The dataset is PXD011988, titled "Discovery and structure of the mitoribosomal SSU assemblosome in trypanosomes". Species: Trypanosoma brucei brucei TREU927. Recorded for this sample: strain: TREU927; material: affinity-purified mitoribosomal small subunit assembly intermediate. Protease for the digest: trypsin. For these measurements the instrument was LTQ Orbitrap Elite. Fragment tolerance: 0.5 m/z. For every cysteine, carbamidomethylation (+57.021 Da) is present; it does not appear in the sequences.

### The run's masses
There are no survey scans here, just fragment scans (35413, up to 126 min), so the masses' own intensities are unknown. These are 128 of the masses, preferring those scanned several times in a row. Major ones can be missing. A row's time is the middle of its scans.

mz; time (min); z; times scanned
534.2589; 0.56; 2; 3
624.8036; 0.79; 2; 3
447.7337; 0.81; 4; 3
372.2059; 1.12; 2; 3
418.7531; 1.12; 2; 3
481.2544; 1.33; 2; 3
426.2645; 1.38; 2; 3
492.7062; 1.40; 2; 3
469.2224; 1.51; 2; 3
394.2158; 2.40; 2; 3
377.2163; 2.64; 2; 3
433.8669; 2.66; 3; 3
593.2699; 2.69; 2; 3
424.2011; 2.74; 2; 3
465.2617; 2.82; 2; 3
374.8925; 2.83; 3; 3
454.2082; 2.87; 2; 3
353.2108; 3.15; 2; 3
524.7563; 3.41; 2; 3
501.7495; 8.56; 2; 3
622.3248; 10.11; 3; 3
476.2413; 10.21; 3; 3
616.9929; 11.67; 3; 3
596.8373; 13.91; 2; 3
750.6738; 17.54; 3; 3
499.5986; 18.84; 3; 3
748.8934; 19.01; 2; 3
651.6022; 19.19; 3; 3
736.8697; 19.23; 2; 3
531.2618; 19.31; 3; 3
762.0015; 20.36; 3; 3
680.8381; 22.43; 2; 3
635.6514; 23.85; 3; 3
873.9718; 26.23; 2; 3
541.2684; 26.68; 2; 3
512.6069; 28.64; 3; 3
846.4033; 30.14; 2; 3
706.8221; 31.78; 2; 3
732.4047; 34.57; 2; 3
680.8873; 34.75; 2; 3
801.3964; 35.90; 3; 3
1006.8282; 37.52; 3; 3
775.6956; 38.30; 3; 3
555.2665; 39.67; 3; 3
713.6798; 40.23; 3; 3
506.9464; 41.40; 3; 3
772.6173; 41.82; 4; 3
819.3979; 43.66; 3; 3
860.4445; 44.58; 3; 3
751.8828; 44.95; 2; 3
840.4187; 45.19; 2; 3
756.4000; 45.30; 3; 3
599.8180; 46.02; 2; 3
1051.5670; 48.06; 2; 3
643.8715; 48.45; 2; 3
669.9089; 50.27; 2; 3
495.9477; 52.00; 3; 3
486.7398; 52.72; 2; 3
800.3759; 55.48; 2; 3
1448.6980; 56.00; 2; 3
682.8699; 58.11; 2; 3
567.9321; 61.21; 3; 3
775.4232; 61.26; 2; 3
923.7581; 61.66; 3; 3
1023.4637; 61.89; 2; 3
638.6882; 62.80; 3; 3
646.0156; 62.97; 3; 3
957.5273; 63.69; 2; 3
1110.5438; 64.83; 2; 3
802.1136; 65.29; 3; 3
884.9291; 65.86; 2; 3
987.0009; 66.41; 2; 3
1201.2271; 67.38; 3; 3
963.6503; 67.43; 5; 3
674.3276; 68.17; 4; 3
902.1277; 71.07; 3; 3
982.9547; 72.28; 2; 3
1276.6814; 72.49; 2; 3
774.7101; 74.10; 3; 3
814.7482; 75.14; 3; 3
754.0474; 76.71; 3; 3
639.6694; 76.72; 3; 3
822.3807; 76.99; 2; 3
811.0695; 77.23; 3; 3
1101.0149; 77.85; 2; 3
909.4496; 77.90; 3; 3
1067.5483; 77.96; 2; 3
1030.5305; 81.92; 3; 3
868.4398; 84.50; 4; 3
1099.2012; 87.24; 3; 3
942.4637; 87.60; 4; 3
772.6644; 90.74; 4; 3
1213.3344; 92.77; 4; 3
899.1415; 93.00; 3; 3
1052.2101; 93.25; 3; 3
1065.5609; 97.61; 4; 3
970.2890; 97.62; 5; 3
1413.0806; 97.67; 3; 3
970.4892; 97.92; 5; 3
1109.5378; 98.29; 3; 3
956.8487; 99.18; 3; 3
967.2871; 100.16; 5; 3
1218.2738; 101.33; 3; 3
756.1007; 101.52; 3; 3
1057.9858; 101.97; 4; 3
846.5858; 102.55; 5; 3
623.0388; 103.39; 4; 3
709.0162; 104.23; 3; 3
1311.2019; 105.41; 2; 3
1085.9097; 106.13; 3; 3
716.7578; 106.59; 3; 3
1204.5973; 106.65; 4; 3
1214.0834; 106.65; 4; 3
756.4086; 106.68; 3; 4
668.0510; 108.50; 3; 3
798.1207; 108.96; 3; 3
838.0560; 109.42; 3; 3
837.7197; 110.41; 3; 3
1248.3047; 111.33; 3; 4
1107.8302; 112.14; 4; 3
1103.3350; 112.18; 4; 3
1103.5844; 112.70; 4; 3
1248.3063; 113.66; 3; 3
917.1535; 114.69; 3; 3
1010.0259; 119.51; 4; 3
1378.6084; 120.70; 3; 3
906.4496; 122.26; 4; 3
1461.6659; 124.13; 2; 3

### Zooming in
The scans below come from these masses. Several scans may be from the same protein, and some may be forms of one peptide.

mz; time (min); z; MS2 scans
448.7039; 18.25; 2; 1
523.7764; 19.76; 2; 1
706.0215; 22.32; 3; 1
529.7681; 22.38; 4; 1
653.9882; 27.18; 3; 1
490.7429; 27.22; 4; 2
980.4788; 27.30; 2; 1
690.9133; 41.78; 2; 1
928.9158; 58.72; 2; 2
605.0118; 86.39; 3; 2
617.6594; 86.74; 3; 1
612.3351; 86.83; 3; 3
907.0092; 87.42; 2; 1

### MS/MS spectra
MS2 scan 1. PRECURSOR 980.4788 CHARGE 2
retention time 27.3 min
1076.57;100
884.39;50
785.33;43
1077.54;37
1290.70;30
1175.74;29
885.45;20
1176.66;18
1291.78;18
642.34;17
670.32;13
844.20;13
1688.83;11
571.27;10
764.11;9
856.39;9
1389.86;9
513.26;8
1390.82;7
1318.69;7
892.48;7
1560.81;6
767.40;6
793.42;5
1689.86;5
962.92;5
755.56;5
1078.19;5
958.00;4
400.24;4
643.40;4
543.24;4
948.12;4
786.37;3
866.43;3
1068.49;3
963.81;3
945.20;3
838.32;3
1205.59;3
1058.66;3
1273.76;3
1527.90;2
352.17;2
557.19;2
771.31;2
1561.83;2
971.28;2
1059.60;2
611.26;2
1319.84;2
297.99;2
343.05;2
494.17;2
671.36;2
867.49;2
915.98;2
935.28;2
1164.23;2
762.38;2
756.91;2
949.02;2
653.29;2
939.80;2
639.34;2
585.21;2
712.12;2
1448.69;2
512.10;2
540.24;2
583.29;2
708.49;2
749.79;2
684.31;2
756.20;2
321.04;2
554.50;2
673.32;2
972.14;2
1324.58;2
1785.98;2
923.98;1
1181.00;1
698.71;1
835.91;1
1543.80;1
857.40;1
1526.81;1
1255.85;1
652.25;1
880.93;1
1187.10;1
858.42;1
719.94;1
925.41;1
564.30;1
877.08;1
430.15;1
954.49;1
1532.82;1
Suggested sequence: LCCHVDVPSHIELQPR [99%]
Source protein: tRNA pseudouridine synthase A-like protein (Tb10.61.0690, Q387U9)
Ion assignments: y3 = 400.24, y4 = 513.26, y5 = 642.34, y6 = 755.56, y7 = 892.48, y9 = 1076.57, y10 = 1175.74, y11 = 1290.70, y12 = 1389.86, y13 2+ = 764.11, y14 2+ = 844.20, b4 = 571.27, b5 = 670.32, b6 = 785.33, b7 = 884.39, b9 = 1068.49, b10 = 1205.59, b11 = 1318.69, b13 = 1560.81, b14 = 1688.83, y9-H2O = 1058.66, y11-NH3 = 1273.76, b6-H2O = 767.40, b7-H2O = 866.43, a4 = 543.24, a7 = 856.39, y5 isotope = 643.40, b5 isotope = 671.36, b6 isotope = 786.37, b7-H2O isotope = 867.49, b7 isotope = 885.45, y9 isotope = 1077.54, y10 isotope = 1176.66, y11 isotope = 1291.78, b11 isotope = 1319.84, y12 isotope = 1390.82, b13 isotope = 1561.83, b14 isotope = 1689.86

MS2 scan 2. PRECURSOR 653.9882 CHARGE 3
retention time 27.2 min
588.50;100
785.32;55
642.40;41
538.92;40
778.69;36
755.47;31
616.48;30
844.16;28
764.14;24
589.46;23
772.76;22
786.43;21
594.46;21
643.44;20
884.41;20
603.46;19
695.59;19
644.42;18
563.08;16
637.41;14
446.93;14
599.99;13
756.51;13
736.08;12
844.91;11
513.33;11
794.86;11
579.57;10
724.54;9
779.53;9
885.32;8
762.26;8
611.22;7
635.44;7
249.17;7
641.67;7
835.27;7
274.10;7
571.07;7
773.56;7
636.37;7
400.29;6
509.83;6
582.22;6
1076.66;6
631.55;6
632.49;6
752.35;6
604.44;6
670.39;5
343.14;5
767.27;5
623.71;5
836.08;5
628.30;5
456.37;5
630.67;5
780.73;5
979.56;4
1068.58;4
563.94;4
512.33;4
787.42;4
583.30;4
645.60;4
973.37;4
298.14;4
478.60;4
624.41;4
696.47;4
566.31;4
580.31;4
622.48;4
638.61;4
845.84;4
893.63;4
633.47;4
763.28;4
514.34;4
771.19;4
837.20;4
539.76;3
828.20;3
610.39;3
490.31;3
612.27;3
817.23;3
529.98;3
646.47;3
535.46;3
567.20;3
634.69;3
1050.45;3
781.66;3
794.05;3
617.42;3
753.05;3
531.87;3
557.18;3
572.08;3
The same neutral mass as scan 1, at another charge and at about the same time. Recurring here: scan 1's b9, y3, y4, y5, y6, y9, y13 2+ and y14 2+.
Suggested sequence: LCCHVDVPSHIELQPR [99%]
Source protein: tRNA pseudouridine synthase A-like protein (Tb10.61.0690, Q387U9)
Ion assignments: y3 = 400.29, y4 = 513.33, y5 = 642.40, y6 = 755.47, y7 2+ = 446.93, y8 = 979.56, y9 = 1076.66, y9 2+ = 538.92, y10 2+ = 588.50, y12 2+ = 695.59, y13 2+ = 764.14, y14 2+ = 844.16, y14 3+ = 563.08, y15 3+ = 616.48, b2 = 274.10, b5 = 670.39, b6 = 785.32, b7 = 884.41, b9 = 1068.58, b10 2+ = 603.46, b12 2+ = 724.54, y10-H2O 2+ = 579.57, b10-H2O 2+ = 594.46, y4 isotope = 514.34, y5 isotope = 643.44, y6 isotope = 756.51, b6 isotope = 786.43, b7 isotope = 885.32

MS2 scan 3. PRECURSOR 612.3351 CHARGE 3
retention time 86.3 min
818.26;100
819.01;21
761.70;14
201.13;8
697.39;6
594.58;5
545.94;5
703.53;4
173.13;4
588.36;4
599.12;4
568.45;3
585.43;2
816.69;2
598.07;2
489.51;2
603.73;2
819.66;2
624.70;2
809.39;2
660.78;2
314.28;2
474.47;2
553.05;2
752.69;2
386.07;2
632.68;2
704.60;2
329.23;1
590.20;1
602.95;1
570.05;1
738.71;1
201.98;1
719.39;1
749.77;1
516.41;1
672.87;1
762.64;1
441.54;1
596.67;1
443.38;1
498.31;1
Suggested sequence: TVLEEALAVALDVNTVR, carrying a sodium ion in place of a proton (+21.982 Da) at an undetermined site [90%]
Source protein: tRNA pseudouridine synthase A-like protein (Tb10.61.0690, Q387U9)
Ion assignments: y4 = 489.51, y5 = 588.36, y6 = 703.53, y7 = 816.69, y14 2+ = 761.70, y15 2+ = 818.26, b2 = 201.13, b5 = 594.58, b12 2+ = 624.70, a2 = 173.13, y6 isotope = 704.60

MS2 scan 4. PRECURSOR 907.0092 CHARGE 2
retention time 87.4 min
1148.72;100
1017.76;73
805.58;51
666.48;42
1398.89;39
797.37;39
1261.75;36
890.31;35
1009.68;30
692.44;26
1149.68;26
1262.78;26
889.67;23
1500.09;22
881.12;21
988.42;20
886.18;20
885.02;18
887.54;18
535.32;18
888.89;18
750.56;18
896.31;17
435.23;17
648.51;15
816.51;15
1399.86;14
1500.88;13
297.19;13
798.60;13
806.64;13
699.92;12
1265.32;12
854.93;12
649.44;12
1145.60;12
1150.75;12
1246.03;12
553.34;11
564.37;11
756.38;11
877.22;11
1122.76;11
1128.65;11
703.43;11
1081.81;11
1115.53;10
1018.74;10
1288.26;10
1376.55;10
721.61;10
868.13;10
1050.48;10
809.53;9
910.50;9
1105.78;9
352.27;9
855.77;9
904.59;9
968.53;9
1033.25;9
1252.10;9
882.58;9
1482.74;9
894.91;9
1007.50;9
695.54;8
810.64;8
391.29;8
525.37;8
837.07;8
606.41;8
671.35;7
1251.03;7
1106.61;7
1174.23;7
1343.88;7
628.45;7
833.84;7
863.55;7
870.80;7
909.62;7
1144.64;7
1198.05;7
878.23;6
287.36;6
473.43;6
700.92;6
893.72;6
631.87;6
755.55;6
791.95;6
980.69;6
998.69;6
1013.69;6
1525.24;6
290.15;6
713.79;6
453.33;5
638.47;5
Compared with scan 3, the neutral mass is about 21.98 Da lighter. The peaks in common include scan 3's y6 and y7. Moved by the same mass, divided by the ion's charge: that scan's y14 2+ to 750.56.
Suggested sequence: TVLEEALAVALDVNTVR [90%]
Source protein: tRNA pseudouridine synthase A-like protein (Tb10.61.0690, Q387U9)
Ion assignments: y6 = 703.43, y7 = 816.51, y8 = 887.54, y14 = 1500.09, y14 2+ = 750.56, b7 = 756.38, b8-H2O = 809.53

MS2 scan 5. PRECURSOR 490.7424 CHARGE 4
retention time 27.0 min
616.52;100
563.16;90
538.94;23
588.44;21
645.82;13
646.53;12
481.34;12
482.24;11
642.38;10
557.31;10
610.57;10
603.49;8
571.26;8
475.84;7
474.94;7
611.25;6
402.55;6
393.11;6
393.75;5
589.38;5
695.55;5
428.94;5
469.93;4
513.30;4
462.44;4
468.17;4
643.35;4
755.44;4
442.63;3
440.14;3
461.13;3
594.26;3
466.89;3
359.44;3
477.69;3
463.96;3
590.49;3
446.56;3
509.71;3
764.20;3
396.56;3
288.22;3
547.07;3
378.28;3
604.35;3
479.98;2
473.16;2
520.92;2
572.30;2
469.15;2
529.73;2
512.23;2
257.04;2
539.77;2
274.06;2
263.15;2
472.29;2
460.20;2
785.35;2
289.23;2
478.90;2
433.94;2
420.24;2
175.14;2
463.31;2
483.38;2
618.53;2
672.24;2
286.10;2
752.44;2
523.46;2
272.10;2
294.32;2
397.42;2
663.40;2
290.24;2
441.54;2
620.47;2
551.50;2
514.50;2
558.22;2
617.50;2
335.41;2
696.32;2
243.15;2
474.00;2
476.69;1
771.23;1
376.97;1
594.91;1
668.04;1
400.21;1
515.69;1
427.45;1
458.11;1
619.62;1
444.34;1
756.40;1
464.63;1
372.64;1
The same neutral mass as scan 2, in a different charge state and at about the same time. The peaks in common include that scan's b6, b10 2+, y4, y5, y9 2+, y10 2+, y14 3+ and y15 3+.
Suggested sequence: LCCHVDVPSHIELQPR [99%]
Source protein: tRNA pseudouridine synthase A-like protein (Tb10.61.0690, Q387U9)
Ion assignments: y1 = 175.14, y4 = 513.30, y5 = 642.38, y9 2+ = 538.94, y10 2+ = 588.44, y11 2+ = 645.82, y14 3+ = 563.16, y15 3+ = 616.52, b2 = 274.06, b4 = 571.26, b6 = 785.35, b10 2+ = 603.49, y8-H2O 2+ = 481.34, y15-H2O 3+ = 610.57, y4 isotope = 514.50, b4 isotope = 572.30, y5 isotope = 643.35

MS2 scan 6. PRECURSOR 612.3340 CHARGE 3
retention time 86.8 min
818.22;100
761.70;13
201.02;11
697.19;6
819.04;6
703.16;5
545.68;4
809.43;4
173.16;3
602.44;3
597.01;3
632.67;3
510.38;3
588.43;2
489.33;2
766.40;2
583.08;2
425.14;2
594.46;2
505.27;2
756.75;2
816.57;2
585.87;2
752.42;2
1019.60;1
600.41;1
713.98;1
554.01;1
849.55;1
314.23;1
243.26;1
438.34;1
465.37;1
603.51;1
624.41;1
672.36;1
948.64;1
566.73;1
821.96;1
The same precursor as scan 3. The peaks in common include scan 3's b2, y4, y5, y14 2+ and y15 2+.
Suggested sequence: TVLEEALAVALDVNTVR plus a sodium ion in place of a proton (+21.982 Da), site not determined [90%]
Source protein: tRNA pseudouridine synthase A-like protein (Tb10.61.0690, Q387U9)
Ion assignments: y4 = 489.33, y5 = 588.43, y13 2+ = 697.19, y14 2+ = 761.70, y15 2+ = 818.22, b2 = 201.02, b10 2+ = 510.38, a2 = 173.16

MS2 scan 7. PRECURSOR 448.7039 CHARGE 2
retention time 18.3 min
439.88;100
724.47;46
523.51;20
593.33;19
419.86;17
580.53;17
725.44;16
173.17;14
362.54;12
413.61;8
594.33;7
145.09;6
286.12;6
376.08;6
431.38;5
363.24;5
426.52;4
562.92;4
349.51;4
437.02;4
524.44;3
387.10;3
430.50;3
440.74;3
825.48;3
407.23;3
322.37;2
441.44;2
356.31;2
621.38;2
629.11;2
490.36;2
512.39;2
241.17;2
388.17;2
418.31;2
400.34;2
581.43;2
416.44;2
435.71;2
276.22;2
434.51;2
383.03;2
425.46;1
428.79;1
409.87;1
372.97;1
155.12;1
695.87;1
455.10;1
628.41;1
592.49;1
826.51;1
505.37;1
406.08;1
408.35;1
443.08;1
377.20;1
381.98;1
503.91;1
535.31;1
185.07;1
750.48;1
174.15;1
Suggested sequence: ATMWMEK [99%]
Source protein: tRNA pseudouridine synthase A-like protein (Tb10.61.0690, Q387U9)
Ion assignments: y3 = 407.23, y4 = 593.33, y5 = 724.47, y5 2+ = 362.54, y6 = 825.48, y6 2+ = 413.61, b2 = 173.17, b4 = 490.36, b5 = 621.38, b3-H2O = 286.12, a2 = 145.09, precursor-H2O 2+ = 439.88, y4 isotope = 594.33, y5 isotope = 725.44, y6 isotope = 826.51

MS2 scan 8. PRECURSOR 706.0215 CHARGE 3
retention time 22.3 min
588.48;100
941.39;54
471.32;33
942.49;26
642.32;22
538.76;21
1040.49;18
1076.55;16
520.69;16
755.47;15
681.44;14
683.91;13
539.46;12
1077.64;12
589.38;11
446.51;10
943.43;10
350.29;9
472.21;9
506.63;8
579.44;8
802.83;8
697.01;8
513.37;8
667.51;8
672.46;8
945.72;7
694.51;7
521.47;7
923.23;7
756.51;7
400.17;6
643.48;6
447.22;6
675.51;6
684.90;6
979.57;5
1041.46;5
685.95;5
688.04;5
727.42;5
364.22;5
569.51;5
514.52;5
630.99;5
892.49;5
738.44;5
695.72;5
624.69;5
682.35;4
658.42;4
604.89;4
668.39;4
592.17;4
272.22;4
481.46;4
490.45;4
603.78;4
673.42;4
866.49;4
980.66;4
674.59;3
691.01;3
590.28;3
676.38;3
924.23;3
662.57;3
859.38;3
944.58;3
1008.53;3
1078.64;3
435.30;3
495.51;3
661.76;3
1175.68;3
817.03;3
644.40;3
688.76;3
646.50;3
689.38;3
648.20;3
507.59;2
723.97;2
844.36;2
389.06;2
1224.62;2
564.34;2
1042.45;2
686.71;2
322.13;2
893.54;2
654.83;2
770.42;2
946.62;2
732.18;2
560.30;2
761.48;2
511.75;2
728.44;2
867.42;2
Relative to scan 1, the neutral mass is about 156.10 Da heavier. The peaks in common include scan 1's y3, y4, y5, y6, y7, y9 and y10. Shifted by that mass: that scan's b6 to 941.39 (b7 here), b7 to 1040.49 (b8 here), b9 to 1224.62 (b10 here).
Suggested sequence: RLCCHVDVPSHIELQPR [99%]
Source protein: tRNA pseudouridine synthase A-like protein (Tb10.61.0690, Q387U9)
Ion assignments: y2 = 272.22, y3 = 400.17, y4 = 513.37, y5 = 642.32, y6 = 755.47, y7 = 892.49, y8 = 979.57, y9 = 1076.55, y9 2+ = 538.76, y10 = 1175.68, y10 2+ = 588.48, b7 = 941.39, b7 2+ = 471.32, b8 = 1040.49, b8 2+ = 520.69, b10 = 1224.62, b11 2+ = 681.44, b13 2+ = 802.83, y10-H2O 2+ = 579.44, y5 isotope = 643.48, y6 isotope = 756.51, y7 isotope = 893.54, b7 isotope = 942.49, b8 isotope = 1041.46, y9 isotope = 1077.64

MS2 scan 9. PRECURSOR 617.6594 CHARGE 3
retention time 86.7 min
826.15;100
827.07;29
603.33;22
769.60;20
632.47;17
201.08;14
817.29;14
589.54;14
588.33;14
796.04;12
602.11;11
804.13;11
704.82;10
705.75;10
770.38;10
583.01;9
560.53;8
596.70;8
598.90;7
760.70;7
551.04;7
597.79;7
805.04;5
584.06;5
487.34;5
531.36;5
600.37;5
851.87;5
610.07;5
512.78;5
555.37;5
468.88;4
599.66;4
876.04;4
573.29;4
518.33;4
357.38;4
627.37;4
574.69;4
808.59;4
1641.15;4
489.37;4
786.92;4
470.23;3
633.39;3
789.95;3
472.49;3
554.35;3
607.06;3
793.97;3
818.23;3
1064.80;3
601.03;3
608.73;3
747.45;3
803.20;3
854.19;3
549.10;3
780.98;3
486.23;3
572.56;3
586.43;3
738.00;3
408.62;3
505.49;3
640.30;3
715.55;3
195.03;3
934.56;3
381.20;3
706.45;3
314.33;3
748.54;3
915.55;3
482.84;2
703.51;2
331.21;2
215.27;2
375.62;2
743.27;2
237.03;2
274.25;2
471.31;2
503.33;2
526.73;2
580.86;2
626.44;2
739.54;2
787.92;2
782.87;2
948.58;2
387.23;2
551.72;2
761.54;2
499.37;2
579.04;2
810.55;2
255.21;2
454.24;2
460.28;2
Suggested sequence: no confident match

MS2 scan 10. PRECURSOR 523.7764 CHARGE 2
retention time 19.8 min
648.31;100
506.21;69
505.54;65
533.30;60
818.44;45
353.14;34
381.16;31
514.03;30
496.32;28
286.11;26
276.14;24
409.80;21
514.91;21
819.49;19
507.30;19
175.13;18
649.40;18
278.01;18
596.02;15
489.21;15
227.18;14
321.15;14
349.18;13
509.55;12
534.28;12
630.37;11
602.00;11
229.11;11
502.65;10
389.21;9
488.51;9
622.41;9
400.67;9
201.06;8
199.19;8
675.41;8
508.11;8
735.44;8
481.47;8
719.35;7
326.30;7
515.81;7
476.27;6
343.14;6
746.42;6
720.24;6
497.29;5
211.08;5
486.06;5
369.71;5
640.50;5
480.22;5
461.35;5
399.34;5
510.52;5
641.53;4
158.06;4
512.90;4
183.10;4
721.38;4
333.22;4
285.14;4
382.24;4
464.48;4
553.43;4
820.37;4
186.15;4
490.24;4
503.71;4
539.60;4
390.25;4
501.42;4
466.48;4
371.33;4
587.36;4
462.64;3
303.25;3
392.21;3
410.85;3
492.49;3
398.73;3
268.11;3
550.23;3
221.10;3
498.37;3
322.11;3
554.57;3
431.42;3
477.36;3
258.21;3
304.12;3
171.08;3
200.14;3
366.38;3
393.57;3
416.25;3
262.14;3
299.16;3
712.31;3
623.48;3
Suggested sequence: EVGLDGSITR [99%]
Source protein: tRNA pseudouridine synthase A-like protein (Tb10.61.0690, Q387U9)
Ion assignments: y1 = 175.13, y2 = 276.14, y3 = 389.21, y4 = 476.27, y5 = 533.30, y6 = 648.31, y8 = 818.44, y8 2+ = 409.80, b2 = 229.11, b3 = 286.11, y1-NH3 = 158.06, b2-H2O = 211.08, b3-H2O = 268.11, b5-H2O = 496.32, a2 = 201.06, b4-H2O or y7 2+ = 381.16, b5-H2O isotope = 497.29, y5 isotope = 534.28, y6 isotope = 649.40, y8 isotope = 819.49

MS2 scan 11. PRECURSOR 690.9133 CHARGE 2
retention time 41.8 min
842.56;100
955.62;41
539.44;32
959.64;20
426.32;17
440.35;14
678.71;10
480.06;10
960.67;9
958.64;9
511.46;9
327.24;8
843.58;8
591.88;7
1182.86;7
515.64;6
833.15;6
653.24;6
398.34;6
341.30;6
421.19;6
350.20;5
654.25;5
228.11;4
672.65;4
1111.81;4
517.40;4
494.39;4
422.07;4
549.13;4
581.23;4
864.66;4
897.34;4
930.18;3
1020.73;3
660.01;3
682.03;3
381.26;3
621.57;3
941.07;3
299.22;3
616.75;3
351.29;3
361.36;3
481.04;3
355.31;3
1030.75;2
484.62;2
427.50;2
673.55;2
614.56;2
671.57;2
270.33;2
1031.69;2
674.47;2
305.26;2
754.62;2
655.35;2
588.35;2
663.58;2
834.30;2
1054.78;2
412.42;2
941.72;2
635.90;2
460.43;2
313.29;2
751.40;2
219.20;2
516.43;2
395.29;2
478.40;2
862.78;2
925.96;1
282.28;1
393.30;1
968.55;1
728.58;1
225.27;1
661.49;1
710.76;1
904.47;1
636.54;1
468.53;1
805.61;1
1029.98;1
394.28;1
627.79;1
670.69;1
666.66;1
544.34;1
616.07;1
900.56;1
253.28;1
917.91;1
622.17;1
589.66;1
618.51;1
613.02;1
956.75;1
Suggested sequence: VVAGVIPEVGVSVR [99%]
Source protein: tRNA pseudouridine synthase A-like protein (Tb10.61.0690, Q387U9)
Ion assignments: y3 = 361.36, y5 = 517.40, y8 = 842.56, y9 = 955.62, y11 = 1111.81, y12 = 1182.86, y12 2+ = 591.88, b3 = 270.33, b4 = 327.24, b5 = 426.32, b6 = 539.44, b9 = 864.66, b11 = 1020.73, a4 = 299.22, a5 = 398.34, a6 = 511.46, precursor-H2O 2+ = 682.03, b5 isotope = 427.50, y8 isotope = 843.58, y9 isotope = 956.75

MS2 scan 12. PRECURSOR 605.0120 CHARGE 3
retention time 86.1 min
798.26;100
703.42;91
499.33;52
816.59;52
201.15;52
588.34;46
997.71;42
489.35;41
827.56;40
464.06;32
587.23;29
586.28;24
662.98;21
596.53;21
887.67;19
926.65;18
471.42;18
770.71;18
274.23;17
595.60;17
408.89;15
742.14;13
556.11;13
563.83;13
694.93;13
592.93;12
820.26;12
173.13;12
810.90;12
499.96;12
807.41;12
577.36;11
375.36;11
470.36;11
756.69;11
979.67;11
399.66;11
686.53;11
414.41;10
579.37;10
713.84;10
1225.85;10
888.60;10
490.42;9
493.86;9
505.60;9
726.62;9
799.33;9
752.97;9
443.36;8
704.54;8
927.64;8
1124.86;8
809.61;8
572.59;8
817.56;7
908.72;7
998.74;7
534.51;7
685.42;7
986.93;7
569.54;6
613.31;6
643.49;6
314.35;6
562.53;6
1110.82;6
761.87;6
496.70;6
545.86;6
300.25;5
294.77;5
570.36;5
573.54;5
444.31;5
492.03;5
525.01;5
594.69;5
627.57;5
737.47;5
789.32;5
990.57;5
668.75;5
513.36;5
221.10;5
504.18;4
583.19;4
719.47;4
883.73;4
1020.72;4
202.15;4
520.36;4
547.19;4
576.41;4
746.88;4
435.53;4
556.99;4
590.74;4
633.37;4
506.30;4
Same neutral mass as scan 4, in a different charge state. The peaks in common include scan 4's y6, y7 and y8.
Suggested sequence: TVLEEALAVALDVNTVR [90%]
Source protein: tRNA pseudouridine synthase A-like protein (Tb10.61.0690, Q387U9)
Ion assignments: y2 = 274.23, y3 = 375.36, y4 = 489.35, y5 = 588.34, y5 2+ = 294.77, y6 = 703.42, y7 = 816.59, y7 2+ = 408.89, y8 = 887.67, y9 2+ = 493.86, y11 2+ = 586.28, y15 2+ = 807.41, b2 = 201.15, b3 = 314.35, b4 = 443.36, b6 = 643.49, b8 = 827.56, b8 2+ = 414.41, b9 = 926.65, b9 2+ = 464.06, b10 = 997.71, b10 2+ = 499.33, b11 = 1110.82, b11 2+ = 556.11, b12 = 1225.85, b13 2+ = 662.98, b15 2+ = 770.71, b16 2+ = 820.26, y4-H2O = 471.42, y6-H2O = 685.42, y15-H2O 2+ = 798.26, b10-H2O = 979.67, a2 = 173.13, y4 isotope = 490.42, y6 isotope = 704.54, y7 isotope = 817.56, y8 isotope = 888.60, b9 isotope = 927.64, b10 isotope = 998.74

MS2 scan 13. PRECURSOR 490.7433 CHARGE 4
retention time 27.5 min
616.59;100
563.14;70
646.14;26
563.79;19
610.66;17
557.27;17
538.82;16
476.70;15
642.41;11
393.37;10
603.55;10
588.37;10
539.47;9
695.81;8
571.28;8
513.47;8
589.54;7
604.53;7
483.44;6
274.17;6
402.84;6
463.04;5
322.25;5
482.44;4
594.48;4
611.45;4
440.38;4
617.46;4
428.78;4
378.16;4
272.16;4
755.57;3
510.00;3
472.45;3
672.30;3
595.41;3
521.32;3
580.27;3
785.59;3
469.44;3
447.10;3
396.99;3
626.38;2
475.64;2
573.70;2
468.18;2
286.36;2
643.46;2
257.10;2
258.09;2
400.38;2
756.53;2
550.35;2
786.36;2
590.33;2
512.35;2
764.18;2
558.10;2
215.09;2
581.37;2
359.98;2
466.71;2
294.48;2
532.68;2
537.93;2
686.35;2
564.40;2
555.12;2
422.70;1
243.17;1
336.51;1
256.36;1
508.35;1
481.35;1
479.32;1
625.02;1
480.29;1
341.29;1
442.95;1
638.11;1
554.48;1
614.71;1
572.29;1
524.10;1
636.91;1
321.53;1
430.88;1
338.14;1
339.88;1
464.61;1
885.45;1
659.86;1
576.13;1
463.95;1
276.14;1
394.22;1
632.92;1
Same neutral mass as scan 1, at another charge and at about the same time. Shared peaks include scan 1's b4, y4, y5 and y6.
Suggested sequence: LCCHVDVPSHIELQPR [99%]
Source protein: tRNA pseudouridine synthase A-like protein (Tb10.61.0690, Q387U9)
Ion assignments: y2 = 272.16, y4 = 513.47, y5 = 642.41, y6 = 755.57, y9 2+ = 538.82, y10 2+ = 588.37, y11 2+ = 646.14, y12 2+ = 695.81, y14 3+ = 563.14, y15 3+ = 616.59, b2 = 274.17, b4 = 571.28, b6 2+ = 393.37, b10 2+ = 603.55, b14 3+ = 563.79, b4 isotope = 572.29, y5 isotope = 643.46, y6 isotope = 756.53

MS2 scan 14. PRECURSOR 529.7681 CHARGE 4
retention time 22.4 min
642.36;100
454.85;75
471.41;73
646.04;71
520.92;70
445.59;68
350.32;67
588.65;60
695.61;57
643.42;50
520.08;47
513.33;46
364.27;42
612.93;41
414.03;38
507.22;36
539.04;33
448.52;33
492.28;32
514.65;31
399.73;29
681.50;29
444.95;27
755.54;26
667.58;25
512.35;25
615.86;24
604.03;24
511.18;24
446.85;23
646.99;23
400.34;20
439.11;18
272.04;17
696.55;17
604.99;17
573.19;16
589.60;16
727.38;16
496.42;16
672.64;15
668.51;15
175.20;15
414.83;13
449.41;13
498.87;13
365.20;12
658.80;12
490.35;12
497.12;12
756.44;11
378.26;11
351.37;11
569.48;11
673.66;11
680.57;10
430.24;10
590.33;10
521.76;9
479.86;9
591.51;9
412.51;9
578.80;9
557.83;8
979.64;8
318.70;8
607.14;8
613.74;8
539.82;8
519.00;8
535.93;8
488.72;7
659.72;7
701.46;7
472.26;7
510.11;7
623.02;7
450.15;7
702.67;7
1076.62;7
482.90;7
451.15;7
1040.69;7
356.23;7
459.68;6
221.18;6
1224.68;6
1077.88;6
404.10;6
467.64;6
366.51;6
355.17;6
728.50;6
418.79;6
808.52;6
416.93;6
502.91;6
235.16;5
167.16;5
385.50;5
Same neutral mass as scan 8, in a different charge state and at about the same time. Recurring here: scan 8's y3, y4, y5, y6, y8, y9, y9 2+ and y10 2+.
Suggested sequence: RLCCHVDVPSHIELQPR [99%]
Source protein: tRNA pseudouridine synthase A-like protein (Tb10.61.0690, Q387U9)
Ion assignments: y1 = 175.20, y2 = 272.04, y3 = 400.34, y4 = 513.33, y5 = 642.36, y6 = 755.54, y6 2+ = 378.26, y7 2+ = 446.85, y8 = 979.64, y8 2+ = 490.35, y9 = 1076.62, y9 2+ = 539.04, y10 2+ = 588.65, y11 2+ = 646.04, y12 2+ = 695.61, b3 = 430.24, b4 = 590.33, b5 = 727.38, b5 2+ = 364.27, b6 2+ = 414.03, b7 2+ = 471.41, b8 = 1040.69, b8 2+ = 520.92, b9 2+ = 569.48, b10 = 1224.68, b10 2+ = 612.93, b11 2+ = 681.50, b11 3+ = 454.85, b12 3+ = 492.28, b15 3+ = 615.86, b6-H2O = 808.52, b10-H2O 2+ = 604.03, b4-NH3 or b14 3+ = 573.19, y5 isotope = 643.42, b5 isotope = 728.50, y6 isotope = 756.44

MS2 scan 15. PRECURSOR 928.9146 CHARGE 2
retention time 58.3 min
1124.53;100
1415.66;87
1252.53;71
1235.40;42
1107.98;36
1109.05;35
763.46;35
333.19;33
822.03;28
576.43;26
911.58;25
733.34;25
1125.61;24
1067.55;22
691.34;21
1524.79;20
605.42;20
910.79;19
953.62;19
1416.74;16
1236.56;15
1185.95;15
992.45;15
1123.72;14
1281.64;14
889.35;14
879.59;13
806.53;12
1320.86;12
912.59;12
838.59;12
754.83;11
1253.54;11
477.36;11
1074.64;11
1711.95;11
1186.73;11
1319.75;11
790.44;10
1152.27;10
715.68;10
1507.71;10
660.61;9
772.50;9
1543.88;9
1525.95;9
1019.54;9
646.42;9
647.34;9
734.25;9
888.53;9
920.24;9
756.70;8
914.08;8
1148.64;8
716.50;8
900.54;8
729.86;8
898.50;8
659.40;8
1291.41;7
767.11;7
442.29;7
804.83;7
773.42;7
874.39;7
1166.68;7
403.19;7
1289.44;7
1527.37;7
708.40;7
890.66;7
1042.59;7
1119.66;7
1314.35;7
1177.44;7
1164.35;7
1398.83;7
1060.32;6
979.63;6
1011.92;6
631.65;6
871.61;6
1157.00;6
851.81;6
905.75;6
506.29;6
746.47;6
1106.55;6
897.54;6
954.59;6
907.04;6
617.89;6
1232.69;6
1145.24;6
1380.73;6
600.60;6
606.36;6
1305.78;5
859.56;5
Suggested sequence: VDVQYQGNDFDGWWK [99%]
Source protein: tRNA pseudouridine synthase A-like protein (Tb10.61.0690, Q387U9)
Ion assignments: y2 = 333.19, y4 = 576.43, y5 = 691.34, y6 = 838.59, y7 = 953.62, y7 2+ = 477.36, y8 = 1067.55, y9 = 1124.53, y10 = 1252.53, y11 = 1415.66, y11 2+ = 708.40, y12 = 1543.88, y13 2+ = 822.03, y14 2+ = 879.59, b4 = 442.29, b5 = 605.42, b6 = 733.34, b7 = 790.44, b9 = 1019.54, b10 = 1166.68, b11 = 1281.64, b13 = 1524.79, y9-H2O = 1106.55, y12-H2O 2+ = 763.46, b10-H2O = 1148.64, b13-NH3 = 1507.71, b7-H2O or y12 2+ = 772.50, precursor-H2O 2+ = 920.24, b5 isotope = 606.36, b6 isotope = 734.25, y7 isotope = 954.59, y9 isotope = 1125.61, y10 isotope = 1253.54, y11 isotope = 1416.74, b13 isotope = 1525.95

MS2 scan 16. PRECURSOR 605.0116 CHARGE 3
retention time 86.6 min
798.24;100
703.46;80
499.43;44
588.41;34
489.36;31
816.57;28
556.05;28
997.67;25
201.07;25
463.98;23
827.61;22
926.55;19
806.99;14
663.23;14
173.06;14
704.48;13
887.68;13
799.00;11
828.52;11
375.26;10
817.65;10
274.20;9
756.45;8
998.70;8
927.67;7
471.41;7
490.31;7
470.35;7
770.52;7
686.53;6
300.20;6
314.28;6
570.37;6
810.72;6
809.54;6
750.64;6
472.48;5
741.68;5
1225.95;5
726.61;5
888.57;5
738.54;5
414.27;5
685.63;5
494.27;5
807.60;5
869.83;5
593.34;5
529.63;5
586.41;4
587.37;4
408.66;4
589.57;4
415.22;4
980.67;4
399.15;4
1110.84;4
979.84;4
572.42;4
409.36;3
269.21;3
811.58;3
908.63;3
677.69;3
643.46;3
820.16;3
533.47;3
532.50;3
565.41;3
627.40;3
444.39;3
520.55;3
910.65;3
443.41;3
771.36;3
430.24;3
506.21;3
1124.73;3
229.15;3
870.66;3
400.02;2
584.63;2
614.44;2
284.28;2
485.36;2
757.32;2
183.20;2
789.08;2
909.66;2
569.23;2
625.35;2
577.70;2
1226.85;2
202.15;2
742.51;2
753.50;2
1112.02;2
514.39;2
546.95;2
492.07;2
Same precursor as scan 12 and at about the same time. Shared peaks include scan 12's y2, y3, y4, y5, y6, y7, y8 and y15 2+.
Suggested sequence: TVLEEALAVALDVNTVR [90%]
Source protein: tRNA pseudouridine synthase A-like protein (Tb10.61.0690, Q387U9)
Ion assignments: y2 = 274.20, y3 = 375.26, y4 = 489.36, y5 = 588.41, y6 = 703.46, y7 = 816.57, y8 = 887.68, y8 2+ = 444.39, y14 2+ = 750.64, y15 2+ = 806.99, b2 = 201.07, b3 = 314.28, b4 = 443.41, b5 = 572.42, b6 = 643.46, b7 = 756.45, b8 = 827.61, b8 2+ = 414.27, b9 = 926.55, b9 2+ = 463.98, b10 = 997.67, b10 2+ = 499.43, b11 = 1110.84, b11 2+ = 556.05, b13 2+ = 663.23, b15 2+ = 770.52, y5-H2O = 570.37, y15-H2O 2+ = 798.24, b2-H2O = 183.20, b6-H2O = 625.35, b8-H2O = 809.54, b9-H2O = 908.63, y5 isotope = 589.57, y6 isotope = 704.48, b7 isotope = 757.32, y7 isotope = 817.65, b8 isotope = 828.52, y8 isotope = 888.57, b9-H2O isotope = 909.66, b9 isotope = 927.67, b10 isotope = 998.70, b11 isotope = 1112.02

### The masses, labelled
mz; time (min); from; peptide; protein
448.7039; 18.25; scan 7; ATMWMEK; tRNA pseudouridine synthase A-like protein (Q387U9)
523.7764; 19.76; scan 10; EVGLDGSITR; tRNA pseudouridine synthase A-like protein (Q387U9)
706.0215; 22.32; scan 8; RLCCHVDVPSHIELQPR; tRNA pseudouridine synthase A-like protein (Q387U9)
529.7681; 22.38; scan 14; RLCCHVDVPSHIELQPR; tRNA pseudouridine synthase A-like protein (Q387U9)
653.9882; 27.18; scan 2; LCCHVDVPSHIELQPR; tRNA pseudouridine synthase A-like protein (Q387U9)
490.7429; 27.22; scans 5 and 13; LCCHVDVPSHIELQPR; tRNA pseudouridine synthase A-like protein (Q387U9)
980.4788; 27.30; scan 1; LCCHVDVPSHIELQPR; tRNA pseudouridine synthase A-like protein (Q387U9)
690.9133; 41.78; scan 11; VVAGVIPEVGVSVR; tRNA pseudouridine synthase A-like protein (Q387U9)
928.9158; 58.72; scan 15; VDVQYQGNDFDGWWK; tRNA pseudouridine synthase A-like protein (Q387U9)
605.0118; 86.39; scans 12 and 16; TVLEEALAVALDVNTVR; tRNA pseudouridine synthase A-like protein (Q387U9)
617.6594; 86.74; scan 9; unknown; -
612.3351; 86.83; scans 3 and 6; TVLEEALAVALDVNTVR + a sodium ion in place of a proton (+21.982 Da) (site open); tRNA pseudouridine synthase A-like protein (Q387U9)
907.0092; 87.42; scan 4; TVLEEALAVALDVNTVR; tRNA pseudouridine synthase A-like protein (Q387U9)

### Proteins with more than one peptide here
- Scans 1, 2, 3, 4, 5, 6, 7, 8, 10, 11, 12, 13, 14, 15 and 16: 7 peptides of tRNA pseudouridine synthase A-like protein (Tb10.61.0690, Q387U9). These scans cover residues 180-194, 204-213, 242-289 and 295-301 of its 579 residues.